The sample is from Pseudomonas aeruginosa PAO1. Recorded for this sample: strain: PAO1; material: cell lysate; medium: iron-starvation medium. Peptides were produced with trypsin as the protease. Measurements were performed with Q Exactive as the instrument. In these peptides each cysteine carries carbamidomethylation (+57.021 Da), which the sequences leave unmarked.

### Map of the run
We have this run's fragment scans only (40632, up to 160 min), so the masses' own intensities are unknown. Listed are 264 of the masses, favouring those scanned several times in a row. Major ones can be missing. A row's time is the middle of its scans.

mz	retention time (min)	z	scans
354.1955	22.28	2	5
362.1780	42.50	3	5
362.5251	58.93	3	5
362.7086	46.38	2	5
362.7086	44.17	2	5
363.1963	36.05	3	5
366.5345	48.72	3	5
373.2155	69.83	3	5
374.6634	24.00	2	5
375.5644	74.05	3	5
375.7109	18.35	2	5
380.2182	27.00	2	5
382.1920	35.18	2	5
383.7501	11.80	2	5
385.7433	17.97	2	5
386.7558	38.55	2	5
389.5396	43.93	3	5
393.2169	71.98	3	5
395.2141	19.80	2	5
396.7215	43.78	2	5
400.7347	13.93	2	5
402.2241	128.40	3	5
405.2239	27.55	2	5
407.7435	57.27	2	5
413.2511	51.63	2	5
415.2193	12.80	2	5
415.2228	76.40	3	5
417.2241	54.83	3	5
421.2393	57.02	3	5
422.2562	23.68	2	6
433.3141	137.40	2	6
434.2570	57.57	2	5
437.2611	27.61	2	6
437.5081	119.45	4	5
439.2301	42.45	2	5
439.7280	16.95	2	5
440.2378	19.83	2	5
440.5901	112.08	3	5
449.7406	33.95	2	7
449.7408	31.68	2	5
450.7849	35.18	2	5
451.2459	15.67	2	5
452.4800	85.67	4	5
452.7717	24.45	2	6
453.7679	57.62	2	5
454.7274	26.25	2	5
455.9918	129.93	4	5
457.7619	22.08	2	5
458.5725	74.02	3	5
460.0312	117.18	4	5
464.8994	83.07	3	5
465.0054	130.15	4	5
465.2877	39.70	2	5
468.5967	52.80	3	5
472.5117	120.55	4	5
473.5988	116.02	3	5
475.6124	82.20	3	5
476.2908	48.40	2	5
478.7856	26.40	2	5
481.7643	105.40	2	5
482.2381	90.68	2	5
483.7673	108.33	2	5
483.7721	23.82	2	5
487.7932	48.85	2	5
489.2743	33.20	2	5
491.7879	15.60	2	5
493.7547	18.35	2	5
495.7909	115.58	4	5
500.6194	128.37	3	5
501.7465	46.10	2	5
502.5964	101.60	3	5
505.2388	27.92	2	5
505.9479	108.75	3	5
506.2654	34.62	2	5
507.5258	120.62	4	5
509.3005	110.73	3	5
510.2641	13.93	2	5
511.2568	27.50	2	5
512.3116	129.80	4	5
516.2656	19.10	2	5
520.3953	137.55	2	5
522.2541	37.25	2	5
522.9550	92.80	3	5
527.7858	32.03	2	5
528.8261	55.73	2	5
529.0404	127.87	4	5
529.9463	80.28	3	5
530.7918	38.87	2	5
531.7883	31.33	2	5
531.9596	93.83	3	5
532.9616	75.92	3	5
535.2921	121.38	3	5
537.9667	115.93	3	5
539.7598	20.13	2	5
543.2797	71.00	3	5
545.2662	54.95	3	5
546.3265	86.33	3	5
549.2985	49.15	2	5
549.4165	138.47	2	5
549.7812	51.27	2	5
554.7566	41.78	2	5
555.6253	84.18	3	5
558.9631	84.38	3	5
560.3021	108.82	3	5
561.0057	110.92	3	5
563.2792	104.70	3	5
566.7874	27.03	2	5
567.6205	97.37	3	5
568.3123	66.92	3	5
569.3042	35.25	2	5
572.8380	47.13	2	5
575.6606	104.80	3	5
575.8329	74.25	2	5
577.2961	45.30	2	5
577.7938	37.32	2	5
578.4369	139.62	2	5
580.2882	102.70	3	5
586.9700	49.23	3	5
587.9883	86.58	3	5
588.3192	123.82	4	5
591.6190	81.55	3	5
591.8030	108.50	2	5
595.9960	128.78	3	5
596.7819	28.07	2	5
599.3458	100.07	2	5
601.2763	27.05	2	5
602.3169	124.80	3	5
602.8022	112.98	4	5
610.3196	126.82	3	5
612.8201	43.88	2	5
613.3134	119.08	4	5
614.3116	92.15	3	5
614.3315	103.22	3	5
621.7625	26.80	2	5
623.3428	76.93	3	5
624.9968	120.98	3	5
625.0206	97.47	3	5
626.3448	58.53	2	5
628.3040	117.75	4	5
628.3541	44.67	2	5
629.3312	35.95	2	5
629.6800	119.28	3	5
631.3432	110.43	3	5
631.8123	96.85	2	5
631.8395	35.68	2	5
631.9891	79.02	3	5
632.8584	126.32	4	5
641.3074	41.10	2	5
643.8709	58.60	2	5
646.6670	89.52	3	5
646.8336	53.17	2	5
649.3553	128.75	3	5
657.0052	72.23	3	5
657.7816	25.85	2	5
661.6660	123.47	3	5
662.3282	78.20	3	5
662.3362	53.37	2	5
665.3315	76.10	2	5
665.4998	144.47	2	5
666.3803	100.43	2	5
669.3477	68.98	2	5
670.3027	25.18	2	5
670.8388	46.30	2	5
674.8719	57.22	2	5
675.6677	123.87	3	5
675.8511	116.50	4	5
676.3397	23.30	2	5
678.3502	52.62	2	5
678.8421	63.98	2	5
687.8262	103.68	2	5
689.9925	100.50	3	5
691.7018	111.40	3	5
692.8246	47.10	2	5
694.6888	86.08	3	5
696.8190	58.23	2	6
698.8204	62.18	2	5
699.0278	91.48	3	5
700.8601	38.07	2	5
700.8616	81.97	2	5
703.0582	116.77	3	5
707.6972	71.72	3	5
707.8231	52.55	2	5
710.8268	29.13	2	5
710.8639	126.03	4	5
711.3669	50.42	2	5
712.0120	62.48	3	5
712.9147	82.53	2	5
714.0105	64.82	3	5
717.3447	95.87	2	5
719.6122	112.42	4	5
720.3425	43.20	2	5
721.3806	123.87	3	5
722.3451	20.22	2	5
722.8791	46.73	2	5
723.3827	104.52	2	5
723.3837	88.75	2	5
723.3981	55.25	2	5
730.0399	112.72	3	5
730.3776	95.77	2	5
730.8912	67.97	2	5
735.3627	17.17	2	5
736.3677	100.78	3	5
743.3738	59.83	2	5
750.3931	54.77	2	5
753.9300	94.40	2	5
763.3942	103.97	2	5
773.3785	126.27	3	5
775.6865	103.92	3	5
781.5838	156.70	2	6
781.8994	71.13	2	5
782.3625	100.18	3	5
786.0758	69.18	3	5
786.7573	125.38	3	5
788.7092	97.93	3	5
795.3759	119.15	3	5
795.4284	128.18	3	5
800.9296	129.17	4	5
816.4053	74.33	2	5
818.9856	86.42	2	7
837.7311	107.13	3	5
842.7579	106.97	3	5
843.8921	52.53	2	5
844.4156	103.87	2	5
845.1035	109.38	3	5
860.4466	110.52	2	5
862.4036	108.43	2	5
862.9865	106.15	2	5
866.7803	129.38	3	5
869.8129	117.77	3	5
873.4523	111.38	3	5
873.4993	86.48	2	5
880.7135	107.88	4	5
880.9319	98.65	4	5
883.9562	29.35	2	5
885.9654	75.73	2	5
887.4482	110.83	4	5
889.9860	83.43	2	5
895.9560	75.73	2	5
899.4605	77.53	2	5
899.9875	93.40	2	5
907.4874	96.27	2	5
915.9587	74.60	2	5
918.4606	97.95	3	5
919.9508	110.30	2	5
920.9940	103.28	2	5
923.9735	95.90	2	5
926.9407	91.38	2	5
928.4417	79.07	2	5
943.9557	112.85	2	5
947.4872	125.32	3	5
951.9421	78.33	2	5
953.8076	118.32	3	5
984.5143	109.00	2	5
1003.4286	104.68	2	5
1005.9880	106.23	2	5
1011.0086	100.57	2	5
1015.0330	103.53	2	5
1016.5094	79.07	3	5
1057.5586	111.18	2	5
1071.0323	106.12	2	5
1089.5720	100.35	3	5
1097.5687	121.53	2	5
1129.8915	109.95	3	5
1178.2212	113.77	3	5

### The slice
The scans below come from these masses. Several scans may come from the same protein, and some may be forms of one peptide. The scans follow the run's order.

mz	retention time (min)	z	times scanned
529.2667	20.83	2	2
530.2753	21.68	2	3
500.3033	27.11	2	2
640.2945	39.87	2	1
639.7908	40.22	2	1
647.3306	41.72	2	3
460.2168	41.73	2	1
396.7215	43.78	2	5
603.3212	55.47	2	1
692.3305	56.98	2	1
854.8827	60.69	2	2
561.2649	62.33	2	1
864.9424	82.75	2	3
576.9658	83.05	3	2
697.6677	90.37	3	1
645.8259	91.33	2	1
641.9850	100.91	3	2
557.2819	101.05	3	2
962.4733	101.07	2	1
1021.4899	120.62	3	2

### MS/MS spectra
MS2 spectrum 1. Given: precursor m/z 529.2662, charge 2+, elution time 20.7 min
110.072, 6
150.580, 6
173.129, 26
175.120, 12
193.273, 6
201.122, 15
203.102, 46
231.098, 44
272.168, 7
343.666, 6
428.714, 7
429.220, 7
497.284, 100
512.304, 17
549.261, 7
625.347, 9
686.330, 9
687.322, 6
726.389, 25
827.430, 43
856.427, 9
Call: TETTQPQPR, firm, 99%
Protein: Probable transporter (PA1651, Q9I374)
Matched peaks: 497.28 y4, 203.10 a2, 231.10 b2, 827.43 y7, 726.39 y6, 175.12 y1, 625.35 y5, 272.17 y2

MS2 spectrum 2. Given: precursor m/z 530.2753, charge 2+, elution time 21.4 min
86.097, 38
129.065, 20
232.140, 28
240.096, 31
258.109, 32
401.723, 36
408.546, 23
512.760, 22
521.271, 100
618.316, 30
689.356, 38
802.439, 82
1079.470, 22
Call: EQLAEKEGR, firm, 99%
Protein: Tryptophan synthase beta chain (trpB, P07345)
Matched peaks: 521.27 parent-18(2+), 802.44 y7, 689.36 y6, 86.10 immonium L/I, 401.72 y7(2+), 258.11 b2, 240.10 b2-18, 618.32 y5, 232.14 y2

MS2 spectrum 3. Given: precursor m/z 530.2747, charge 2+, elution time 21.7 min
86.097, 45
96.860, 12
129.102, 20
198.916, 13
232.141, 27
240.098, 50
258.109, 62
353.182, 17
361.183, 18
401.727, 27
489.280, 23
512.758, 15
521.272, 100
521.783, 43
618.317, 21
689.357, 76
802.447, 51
The same precursor as scan 2 and at about the same time. Recurring here: that scan's b2, y2, y5, y6, y7 and y7(2+).
Call: EQLAEKEGR, firm, 99%
Protein: Tryptophan synthase beta chain (trpB, P07345)
Matched peaks: 521.27 parent-18(2+), 689.36 y6, 258.11 b2, 802.45 y7, 240.10 b2-18, 86.10 immonium L/I, 232.14 y2, 401.73 y7(2+), 489.28 y4, 618.32 y5, 361.18 y3, 353.18 b3-18

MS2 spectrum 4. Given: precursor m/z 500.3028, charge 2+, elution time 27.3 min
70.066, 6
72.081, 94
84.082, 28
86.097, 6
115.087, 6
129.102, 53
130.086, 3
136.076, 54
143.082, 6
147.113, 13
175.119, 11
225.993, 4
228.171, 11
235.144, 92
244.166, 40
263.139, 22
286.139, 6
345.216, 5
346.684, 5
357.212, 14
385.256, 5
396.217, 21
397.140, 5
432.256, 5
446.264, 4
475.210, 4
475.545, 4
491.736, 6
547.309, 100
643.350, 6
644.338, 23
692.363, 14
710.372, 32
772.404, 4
Call: no peptide assigned

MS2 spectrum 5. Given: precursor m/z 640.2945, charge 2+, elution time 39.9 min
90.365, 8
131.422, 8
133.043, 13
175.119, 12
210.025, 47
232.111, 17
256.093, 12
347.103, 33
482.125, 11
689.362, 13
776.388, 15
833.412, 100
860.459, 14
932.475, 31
Call: ADCVGSGSEAVAR as its M+1 isotope, good, 90%
Protein: Sensory/regulatory protein RpfC (PA4112, Q9HWR8)
Matched peaks: 833.41 y9, 347.10 b3, 932.48 y10, 776.39 y8, 689.36 y7, 133.04 immonium C(cam), 175.12 y1

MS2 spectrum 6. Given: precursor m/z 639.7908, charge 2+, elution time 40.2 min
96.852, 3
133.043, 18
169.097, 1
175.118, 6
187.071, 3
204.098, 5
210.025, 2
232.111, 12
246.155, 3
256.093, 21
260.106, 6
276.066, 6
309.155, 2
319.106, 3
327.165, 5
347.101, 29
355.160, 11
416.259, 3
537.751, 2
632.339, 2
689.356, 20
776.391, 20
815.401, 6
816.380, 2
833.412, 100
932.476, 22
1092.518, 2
Call: ADCVGSGSEAVAR, firm, 99%
Protein: Sensory/regulatory protein RpfC (PA4112, Q9HWR8)
Matched peaks: 833.41 y9, 347.10 b3, 932.48 y10, 689.36 y7, 776.39 y8, 133.04 immonium C(cam), 232.11 internal CV-28, 815.40 y9-18, 175.12 y1, 260.11 internal CV, 276.07 internal DC, 246.16 y2, 187.07 b2, 319.11 a3, 416.26 y4, 632.34 y6, 1092.52 y11, 537.75 y11-18(2+), 816.38 y9-17

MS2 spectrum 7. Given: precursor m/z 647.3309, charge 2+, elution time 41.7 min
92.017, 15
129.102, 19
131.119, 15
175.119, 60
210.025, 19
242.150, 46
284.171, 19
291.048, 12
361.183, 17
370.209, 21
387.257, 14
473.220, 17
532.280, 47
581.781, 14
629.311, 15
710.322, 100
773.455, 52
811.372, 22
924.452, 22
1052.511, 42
Call: IQQLTPHDGER, firm, 99%
Protein: Sensory/regulatory protein RpfC (PA4112, Q9HWR8)
Matched peaks: 710.32 y6, 175.12 y1, 242.15 b2, 1052.51 y9, 811.37 y7, 924.45 y8, 370.21 b3, 361.18 y3, 581.78 y10-18(2+)

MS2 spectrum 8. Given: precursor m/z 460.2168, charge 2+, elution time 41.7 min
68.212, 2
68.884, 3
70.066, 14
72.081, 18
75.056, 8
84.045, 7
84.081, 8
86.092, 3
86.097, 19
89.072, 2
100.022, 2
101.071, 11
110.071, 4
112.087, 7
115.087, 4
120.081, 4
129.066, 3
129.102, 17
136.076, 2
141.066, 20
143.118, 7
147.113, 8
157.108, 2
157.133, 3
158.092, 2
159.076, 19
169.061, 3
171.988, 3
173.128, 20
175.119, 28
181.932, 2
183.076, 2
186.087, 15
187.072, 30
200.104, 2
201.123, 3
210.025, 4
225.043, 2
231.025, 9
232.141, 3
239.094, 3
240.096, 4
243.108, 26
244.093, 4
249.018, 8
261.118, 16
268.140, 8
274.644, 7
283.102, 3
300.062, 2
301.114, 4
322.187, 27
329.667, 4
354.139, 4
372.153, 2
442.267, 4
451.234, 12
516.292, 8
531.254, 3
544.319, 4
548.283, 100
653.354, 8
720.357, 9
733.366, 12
Call: ADGQPEFR, firm, 99%
Protein: Sensory/regulatory protein RpfC (PA4112, Q9HWR8)
Matched peaks: 548.28 y4, 187.07 b2, 175.12 y1, 322.19 y2, 159.08 a2, 186.09 internal GQ, 70.07 immonium P, 733.37 y6, 451.23 y3, 101.07 immonium Q, 112.09 immonium R-17, 274.64 y4(2+), 84.05 immonium E-18, 120.08 immonium F, 354.14 b4-18, 244.09 b3, 301.11 internal DGQ, 329.67 y5-18(2+), 169.06 b2-18, 531.25 y4-17, 372.15 b4, 158.09 y1-17, 157.11 y1-18

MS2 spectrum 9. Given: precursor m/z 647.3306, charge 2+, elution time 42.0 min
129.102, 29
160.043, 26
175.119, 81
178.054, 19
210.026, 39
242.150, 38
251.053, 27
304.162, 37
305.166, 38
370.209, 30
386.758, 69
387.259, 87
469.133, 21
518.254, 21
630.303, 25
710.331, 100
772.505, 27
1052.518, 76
Same precursor as scan 7 and at about the same time. The peaks in common include scan 7's b2, b3, y1, y6 and y9.
Call: IQQLTPHDGER, firm, 98%
Protein: Sensory/regulatory protein RpfC (PA4112, Q9HWR8)
Matched peaks: 710.33 y6, 175.12 y1, 1052.52 y9, 242.15 b2, 304.16 y2, 370.21 b3, 518.25 y9-17(2+)

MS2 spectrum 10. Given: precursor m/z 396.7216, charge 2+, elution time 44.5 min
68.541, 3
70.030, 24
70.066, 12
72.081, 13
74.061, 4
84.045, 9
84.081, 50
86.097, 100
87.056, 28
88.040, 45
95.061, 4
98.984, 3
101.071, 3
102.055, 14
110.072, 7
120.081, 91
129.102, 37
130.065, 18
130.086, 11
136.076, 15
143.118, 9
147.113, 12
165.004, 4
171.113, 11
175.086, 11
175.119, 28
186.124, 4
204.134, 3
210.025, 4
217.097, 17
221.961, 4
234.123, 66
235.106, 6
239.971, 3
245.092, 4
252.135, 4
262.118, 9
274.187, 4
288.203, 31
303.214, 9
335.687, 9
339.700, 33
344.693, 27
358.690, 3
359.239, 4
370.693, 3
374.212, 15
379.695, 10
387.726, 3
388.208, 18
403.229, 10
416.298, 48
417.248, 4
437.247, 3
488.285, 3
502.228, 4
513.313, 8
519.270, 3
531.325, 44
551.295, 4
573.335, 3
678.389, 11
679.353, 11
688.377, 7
Call: LGANYVR, firm, 98%
Protein: Probable transcriptional regulator (PA3124, Q9HZA0)
Matched peaks: 86.10 immonium L/I, 175.12 y1, 87.06 immonium N, 388.21 parent-17(2+), 136.08 immonium Y, 72.08 immonium V, 679.35 y6, 171.11 b2, 143.12 a2, 502.23 b5-17, 551.30 y4, 274.19 y2, 437.25 y3

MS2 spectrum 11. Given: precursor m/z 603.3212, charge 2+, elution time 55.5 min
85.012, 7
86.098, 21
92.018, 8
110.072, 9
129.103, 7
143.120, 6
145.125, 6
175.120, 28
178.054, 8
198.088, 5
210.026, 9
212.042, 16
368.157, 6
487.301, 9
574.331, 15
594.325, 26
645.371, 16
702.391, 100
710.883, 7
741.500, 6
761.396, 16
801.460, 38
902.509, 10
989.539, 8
Call: GSASTVGASALAGR as its M+1 isotope, firm, 99%
Protein: Sensory/regulatory protein RpfC (PA4112, Q9HWR8)
Matched peaks: 702.39 y8, 801.46 y9, 175.12 y1, 86.10 immonium L/I, 645.37 y7, 574.33 y6, 902.51 y10, 487.30 y5, 989.54 y11, 198.09 b3-18

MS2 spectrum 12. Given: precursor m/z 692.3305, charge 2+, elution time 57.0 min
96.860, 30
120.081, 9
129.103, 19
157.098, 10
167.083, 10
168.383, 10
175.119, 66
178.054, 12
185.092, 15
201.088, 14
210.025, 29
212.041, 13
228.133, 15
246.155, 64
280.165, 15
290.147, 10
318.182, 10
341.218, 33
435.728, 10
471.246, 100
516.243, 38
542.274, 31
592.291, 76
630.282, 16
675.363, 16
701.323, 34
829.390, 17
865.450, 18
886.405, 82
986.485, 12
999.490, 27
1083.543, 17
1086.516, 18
Call: AEPSLGQANPEDR, firm, 99%
Protein: Glutamine--tRNA ligase (glnS, Q9I2U8)
Matched peaks: 886.41 y8, 592.29 y11(2+), 175.12 y1, 516.24 y4, 701.32 y6, 999.49 y9, 1086.52 y10, 829.39 y7, 630.28 y5, 185.09 internal PS, 201.09 b2, 290.15 y2, 157.10 internal PS-28, 167.08 internal PS-18

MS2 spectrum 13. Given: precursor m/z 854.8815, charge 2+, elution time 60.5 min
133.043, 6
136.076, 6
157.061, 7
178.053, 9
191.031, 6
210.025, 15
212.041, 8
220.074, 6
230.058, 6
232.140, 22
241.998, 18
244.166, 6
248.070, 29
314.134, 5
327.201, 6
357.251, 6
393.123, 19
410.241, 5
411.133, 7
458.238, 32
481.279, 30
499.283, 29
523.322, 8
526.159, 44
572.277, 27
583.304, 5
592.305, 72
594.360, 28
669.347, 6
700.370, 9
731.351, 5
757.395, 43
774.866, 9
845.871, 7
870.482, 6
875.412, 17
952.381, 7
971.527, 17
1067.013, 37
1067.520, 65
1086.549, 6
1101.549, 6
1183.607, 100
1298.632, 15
Call: CSYDPDTLGKNPEGR, firm, 99%
Protein: Glutamine--tRNA ligase (glnS, Q9I2U8)
Matched peaks: 1183.61 y11, 592.31 y11(2+), 526.16 b4, 757.40 y7, 458.24 y4, 248.07 b2, 572.28 y5, 232.14 y2, 393.12 b3-18, 971.53 y9, 1298.63 y12, 700.37 y6, 774.87 y14(2+), 952.38 b8, 411.13 b3, 845.87 parent-18(2+), 220.07 a2, 230.06 b2-18, 133.04 a1, 136.08 immonium Y, 870.48 y8, 1086.55 y10, 731.35 y13(2+), 583.30 y11-18(2+), 314.13 internal PDT

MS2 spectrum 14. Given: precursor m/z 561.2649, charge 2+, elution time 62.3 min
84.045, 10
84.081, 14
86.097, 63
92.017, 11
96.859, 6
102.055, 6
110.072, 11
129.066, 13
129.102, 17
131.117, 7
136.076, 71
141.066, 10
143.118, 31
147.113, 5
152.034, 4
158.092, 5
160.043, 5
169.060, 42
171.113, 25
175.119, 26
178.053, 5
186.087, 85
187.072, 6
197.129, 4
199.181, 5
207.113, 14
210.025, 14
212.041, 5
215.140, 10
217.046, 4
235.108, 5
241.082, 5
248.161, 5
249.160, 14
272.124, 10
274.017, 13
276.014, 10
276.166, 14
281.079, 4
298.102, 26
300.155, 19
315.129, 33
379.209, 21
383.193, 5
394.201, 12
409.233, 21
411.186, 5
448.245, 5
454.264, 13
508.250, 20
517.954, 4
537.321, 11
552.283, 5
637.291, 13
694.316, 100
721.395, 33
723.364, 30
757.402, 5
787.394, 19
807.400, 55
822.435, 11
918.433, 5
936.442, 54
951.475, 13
Call: GQELGEEGFR, firm, 99%
Protein: Sensory/regulatory protein RpfC (PA4112, Q9HWR8)
Matched peaks: 694.32 y6, 186.09 b2, 86.10 immonium L/I, 807.40 y7, 936.44 y8, 169.06 b2-17, 315.13 b3, 143.12 internal LG-28, 298.10 b3-17, 175.12 y1, 171.11 internal LG, 379.21 y3, 508.25 y4, 300.16 internal ELG, 637.29 y5, 84.05 immonium E-18, 102.06 immonium E, 187.07 internal GE, 918.43 y8-18, 158.09 a2, 411.19 b4-17

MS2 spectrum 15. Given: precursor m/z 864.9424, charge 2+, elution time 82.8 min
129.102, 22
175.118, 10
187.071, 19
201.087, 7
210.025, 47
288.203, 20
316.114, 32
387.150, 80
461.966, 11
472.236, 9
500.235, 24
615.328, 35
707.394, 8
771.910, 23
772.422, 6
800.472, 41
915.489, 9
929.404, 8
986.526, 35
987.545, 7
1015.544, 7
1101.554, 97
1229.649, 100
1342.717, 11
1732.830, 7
Call: ADEAIKDADGNIVELR, firm, 99%
Protein: Glutamine--tRNA ligase (glnS, Q9I2U8)
Matched peaks: 1229.65 y11, 1101.55 y10, 387.15 b4, 986.53 y9, 615.33 y11(2+), 316.11 b3, 500.24 b5, 771.91 y14(2+), 288.20 y2, 187.07 b2, 175.12 y1, 915.49 y8, 707.39 y13(2+), 201.09 internal EA

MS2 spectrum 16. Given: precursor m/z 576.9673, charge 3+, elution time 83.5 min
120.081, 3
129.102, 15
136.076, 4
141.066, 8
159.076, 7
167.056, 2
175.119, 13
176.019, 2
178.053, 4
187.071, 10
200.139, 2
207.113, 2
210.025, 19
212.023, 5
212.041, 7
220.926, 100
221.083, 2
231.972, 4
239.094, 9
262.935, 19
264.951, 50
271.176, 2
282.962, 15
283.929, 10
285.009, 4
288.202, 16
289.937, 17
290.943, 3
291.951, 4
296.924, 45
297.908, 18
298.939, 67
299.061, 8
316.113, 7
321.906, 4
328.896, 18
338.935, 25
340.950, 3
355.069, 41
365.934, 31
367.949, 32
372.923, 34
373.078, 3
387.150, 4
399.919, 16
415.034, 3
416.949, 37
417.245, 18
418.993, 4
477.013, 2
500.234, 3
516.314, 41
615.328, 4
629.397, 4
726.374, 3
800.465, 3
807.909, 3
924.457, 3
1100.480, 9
The same neutral mass as scan 15, in a different charge state. The peaks in common include that scan's b2, b3, b4, b5, y1, y2 and y11(2+).
Call: ADEAIKDADGNIVELR, good, 90%
Protein: Glutamine--tRNA ligase (glnS, Q9I2U8)
Matched peaks: 516.31 y4, 417.25 y3, 288.20 y2, 175.12 y1, 187.07 b2, 1100.48 b11, 316.11 b3, 159.08 a2, 629.40 y5, 615.33 y11(2+), 387.15 b4, 800.47 y7, 500.23 b5, 271.18 y2-17

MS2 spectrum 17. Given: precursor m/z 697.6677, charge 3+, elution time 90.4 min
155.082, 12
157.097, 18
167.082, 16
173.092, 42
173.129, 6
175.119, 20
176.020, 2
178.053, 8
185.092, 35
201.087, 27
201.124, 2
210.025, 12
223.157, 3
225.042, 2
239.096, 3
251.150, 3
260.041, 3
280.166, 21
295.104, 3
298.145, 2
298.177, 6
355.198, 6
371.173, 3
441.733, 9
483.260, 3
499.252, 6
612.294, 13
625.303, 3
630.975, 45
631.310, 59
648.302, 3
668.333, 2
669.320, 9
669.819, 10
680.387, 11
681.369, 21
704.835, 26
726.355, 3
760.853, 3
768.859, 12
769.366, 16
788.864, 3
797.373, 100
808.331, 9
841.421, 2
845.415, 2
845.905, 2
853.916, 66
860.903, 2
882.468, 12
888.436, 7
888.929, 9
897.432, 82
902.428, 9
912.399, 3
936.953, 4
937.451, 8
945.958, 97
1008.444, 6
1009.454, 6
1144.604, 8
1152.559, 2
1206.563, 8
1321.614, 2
Compared with scan 12, this peptide measures about 707.33 Da heavier. Recurring here: scan 12's b2 and y1. Moved by the same mass, divided by the ion's charge: that scan's y11(2+) to 945.96 (y16(2+) here).
Call: AEPSLGQANPEDRFQFER, firm, 99%
Protein: Glutamine--tRNA ligase (glnS, Q9I2U8)
Matched peaks: 797.37 y13(2+), 945.96 y16(2+), 897.43 y15(2+), 853.92 y14(2+), 631.31 y16(3+)+i, 630.98 y16(3+), 173.09 a2, 185.09 internal PS, 201.09 b2, 704.84 y11(2+), 280.17 internal PSL-18, 175.12 y1, 157.10 internal PS-28, 769.37 y12(2+)+i, 167.08 internal PS-18, 612.29 y9(2+), 882.47 y6, 768.86 y12(2+), 669.82 y10(2+)+i, 669.32 y10(2+), 441.73 y6(2+), 1206.56 y9-17, 937.45 y16-17(2+), 888.44 y15-18(2+), 499.25 y7(2+), 173.13 internal SL-28, 298.18 internal PSL, 355.20 internal PSLG, 936.95 y16-18(2+), 788.86 y13-17(2+), 726.36 y5, 201.12 internal SL

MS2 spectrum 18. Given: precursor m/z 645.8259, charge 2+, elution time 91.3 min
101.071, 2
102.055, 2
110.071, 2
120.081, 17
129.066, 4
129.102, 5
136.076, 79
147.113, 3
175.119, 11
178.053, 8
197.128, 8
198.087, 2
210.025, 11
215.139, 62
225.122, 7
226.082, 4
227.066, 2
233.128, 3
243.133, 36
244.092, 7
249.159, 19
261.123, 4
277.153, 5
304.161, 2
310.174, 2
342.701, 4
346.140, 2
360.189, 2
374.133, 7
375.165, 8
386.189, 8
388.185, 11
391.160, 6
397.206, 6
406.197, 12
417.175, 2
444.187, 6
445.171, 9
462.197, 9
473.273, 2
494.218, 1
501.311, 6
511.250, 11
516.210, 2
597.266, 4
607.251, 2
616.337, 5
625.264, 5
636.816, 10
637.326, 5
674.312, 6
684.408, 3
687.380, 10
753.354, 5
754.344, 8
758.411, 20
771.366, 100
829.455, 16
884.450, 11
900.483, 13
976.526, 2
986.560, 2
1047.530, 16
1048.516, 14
Call: QDFAAAADNLVR, firm, 99%
Protein: Probable transcriptional regulator (PA0167, Q9I6W5)
Matched peaks: 758.41 y7, 120.08 immonium F, 829.46 y8, 900.48 y9, 175.12 y1, 687.38 y6, 636.82 parent-18(2+), 445.17 b4-17, 462.20 b4, 374.13 b3-17, 244.09 b2, 444.19 b4-18, 391.16 b3, 501.31 y4, 616.34 y5, 226.08 b2-18, 227.07 b2-17, 516.21 b5-17, 101.07 a1
Probable second peptide in the scan: EIYIPYNSYK (2+), giving 147.11 y1, 243.13 b2, 310.17 y2, 397.21 y3, 406.20 b3, 511.25 y4, 674.31 y5, 771.37 y6, 884.45 y7

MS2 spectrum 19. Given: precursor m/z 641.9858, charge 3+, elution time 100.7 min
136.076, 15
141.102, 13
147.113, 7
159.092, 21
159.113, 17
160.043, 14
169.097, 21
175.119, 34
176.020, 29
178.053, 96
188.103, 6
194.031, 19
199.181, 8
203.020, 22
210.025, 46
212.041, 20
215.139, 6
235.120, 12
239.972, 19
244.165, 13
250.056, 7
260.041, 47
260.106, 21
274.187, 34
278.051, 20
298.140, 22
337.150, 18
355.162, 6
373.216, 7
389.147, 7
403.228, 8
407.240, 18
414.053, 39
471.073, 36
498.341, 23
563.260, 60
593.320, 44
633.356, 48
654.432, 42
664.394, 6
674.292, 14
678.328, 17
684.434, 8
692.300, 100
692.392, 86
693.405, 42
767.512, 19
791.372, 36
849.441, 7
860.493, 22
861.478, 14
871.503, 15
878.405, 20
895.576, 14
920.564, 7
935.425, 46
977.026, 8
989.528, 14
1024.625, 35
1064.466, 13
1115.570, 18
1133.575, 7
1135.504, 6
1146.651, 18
Call: GVIHWVPAEGSVECEVR, firm, 99%
Protein: Glutamine--tRNA ligase (glnS, Q9I2U8)
Matched peaks: 692.30 y5, 692.39 b6, 563.26 y4, 935.43 y8, 593.32 b5, 791.37 y6, 175.12 y1, 274.19 y2, 298.14 internal PAE, 159.09 immonium W, 878.41 y7, 407.24 b4, 1115.57 b11-18, 674.29 y5-18, 989.53 b9, 1064.47 y9, 403.23 y3, 1133.58 b11, 1135.50 y10, 664.39 a6, 355.16 internal PAEG
Probable second peptide in the scan: MQEQLGVPLLR (2+), giving 260.11 b2, 389.15 b3, 498.34 y4, 654.43 y6, 767.51 y7, 895.58 y8

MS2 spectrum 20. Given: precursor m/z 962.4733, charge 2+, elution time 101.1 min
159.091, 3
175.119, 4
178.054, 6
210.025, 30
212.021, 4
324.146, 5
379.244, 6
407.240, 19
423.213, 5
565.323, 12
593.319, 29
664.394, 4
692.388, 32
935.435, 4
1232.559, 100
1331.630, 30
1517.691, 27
The same neutral mass as scan 19, in a different charge state and at about the same time. The peaks in common include scan 19's b4, b5, b6 and y1.
Call: GVIHWVPAEGSVECEVR, good, 90%
Protein: Glutamine--tRNA ligase (glnS, Q9I2U8)
Matched peaks: 1232.56 y11, 692.39 b6, 1331.63 y12, 593.32 b5, 407.24 b4, 565.32 a5, 379.24 a4, 324.15 internal HW, 423.21 internal HWV, 664.39 a6, 175.12 y1, 159.09 immonium W

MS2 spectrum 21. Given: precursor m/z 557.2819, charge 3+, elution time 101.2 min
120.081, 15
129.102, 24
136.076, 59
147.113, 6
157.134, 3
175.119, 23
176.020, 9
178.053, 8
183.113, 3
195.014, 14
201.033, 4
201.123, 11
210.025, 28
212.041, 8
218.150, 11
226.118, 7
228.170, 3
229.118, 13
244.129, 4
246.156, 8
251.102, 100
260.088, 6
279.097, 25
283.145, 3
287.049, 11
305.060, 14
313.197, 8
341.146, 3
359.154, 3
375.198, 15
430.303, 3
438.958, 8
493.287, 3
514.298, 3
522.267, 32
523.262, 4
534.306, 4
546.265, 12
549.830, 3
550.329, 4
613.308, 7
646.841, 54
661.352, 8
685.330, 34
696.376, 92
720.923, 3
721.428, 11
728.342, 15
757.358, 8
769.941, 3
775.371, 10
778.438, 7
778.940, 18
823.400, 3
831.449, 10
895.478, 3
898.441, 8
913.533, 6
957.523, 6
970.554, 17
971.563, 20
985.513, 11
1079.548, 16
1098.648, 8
Call: DYVGRPSPLYFAER, firm, 99%
Protein: Tryptophan synthase beta chain (trpB, P07345)
Matched peaks: 251.10 a2, 696.38 y12(2+), 136.08 immonium Y, 646.84 y11(2+), 685.33 y5, 522.27 y4, 279.10 b2, 175.12 y1, 1079.55 y9, 120.08 immonium F, 375.20 y3, 985.51 b9, 775.37 b7, 757.36 b7-18, 313.20 internal VGR, 895.48 y7
Probable second peptide in the scan: IDGSVVKGPSLADLVAK (3+), giving 147.11 y1, 218.15 y2, 229.12 b2, 430.30 y4, 913.53 y9, 970.55 y10, 1098.65 y11

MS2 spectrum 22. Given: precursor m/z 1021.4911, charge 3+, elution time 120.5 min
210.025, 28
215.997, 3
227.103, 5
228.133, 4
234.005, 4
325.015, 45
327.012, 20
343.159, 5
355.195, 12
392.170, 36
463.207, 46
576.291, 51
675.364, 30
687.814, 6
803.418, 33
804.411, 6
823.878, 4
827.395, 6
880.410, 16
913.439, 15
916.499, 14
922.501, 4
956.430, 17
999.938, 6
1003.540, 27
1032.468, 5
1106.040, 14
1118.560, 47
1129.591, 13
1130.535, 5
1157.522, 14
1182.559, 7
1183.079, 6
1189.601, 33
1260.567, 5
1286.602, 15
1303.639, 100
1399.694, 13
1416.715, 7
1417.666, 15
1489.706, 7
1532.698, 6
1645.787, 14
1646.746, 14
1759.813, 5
Call: SANPEKAEEGGSFLDNINADSLQVLAGCR, firm, 99%
Protein: Glutamine--tRNA ligase (glnS, Q9I2U8)
Matched peaks: 1303.64 y12, 576.29 y5, 1118.56 y10, 463.21 y4, 392.17 y3, 803.42 y7, 1189.60 y11, 675.36 y6, 1003.54 y9, 956.43 b9, 880.41 b17(2+), 1417.67 b14, 1286.60 y12-17, 1646.75 b16, 1157.52 b12, 916.50 y8, 1645.79 y15, 1399.69 y13-17, 355.20 internal PEK, 1416.72 y13, 827.40 b8, 1183.08 y22(2+), 1532.70 b15, 227.10 internal PE, 1759.81 b17, 343.16 internal LDN, 1130.54 b22(2+), 228.13 internal NI, 823.88 b16(2+)

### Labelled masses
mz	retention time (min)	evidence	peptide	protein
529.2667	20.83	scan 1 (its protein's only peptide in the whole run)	TETTQPQPR	Probable transporter (Q9I374) (rests on one peptide)
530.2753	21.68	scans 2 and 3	EQLAEKEGR	trpB
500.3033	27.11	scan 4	unknown	-
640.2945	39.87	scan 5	ADCVGSGSEAVAR as its M+1 isotope	Sensory/regulatory protein RpfC (Q9HWR8)
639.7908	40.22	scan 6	ADCVGSGSEAVAR	Sensory/regulatory protein RpfC (Q9HWR8)
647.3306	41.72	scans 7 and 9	IQQLTPHDGER	Sensory/regulatory protein RpfC (Q9HWR8)
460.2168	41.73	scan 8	ADGQPEFR	Sensory/regulatory protein RpfC (Q9HWR8)
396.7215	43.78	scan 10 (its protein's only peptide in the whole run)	LGANYVR	Probable transcriptional regulator (Q9HZA0) (rests on one peptide)
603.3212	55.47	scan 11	GSASTVGASALAGR as its M+1 isotope	Sensory/regulatory protein RpfC (Q9HWR8)
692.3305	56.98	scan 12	AEPSLGQANPEDR	glnS
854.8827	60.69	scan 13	CSYDPDTLGKNPEGR	glnS
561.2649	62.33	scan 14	GQELGEEGFR	Sensory/regulatory protein RpfC (Q9HWR8)
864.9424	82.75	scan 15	ADEAIKDADGNIVELR	glnS
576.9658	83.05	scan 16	ADEAIKDADGNIVELR	glnS
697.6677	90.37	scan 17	AEPSLGQANPEDRFQFER	glnS
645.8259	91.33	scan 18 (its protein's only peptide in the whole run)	QDFAAAADNLVR	Probable transcriptional regulator (Q9I6W5) (rests on one peptide)
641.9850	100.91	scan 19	GVIHWVPAEGSVECEVR	glnS
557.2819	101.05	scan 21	DYVGRPSPLYFAER	trpB
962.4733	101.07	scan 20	GVIHWVPAEGSVECEVR	glnS
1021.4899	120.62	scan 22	SANPEKAEEGGSFLDNINADSLQVLAGCR	glnS

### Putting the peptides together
- Scans 2, 3 and 21: 2 peptides of Tryptophan synthase beta chain (trpB, P07345). These scans cover residues 56-69 and 220-228 of its 402 residues.
- Scans 5, 6, 7, 8, 9, 11 and 14: 5 peptides of Sensory/regulatory protein RpfC (PA4112, Q9HWR8). These scans cover residues 125-143, 550-559, 1035-1047 and 1352-1365 of its 1417 residues.
- Scans 12, 13, 15, 16, 17, 19, 20 and 22: 6 peptides of Glutamine--tRNA ligase (glnS, Q9I2U8). These scans cover residues 421-451, 455-471 and 479-525 of its 556 residues.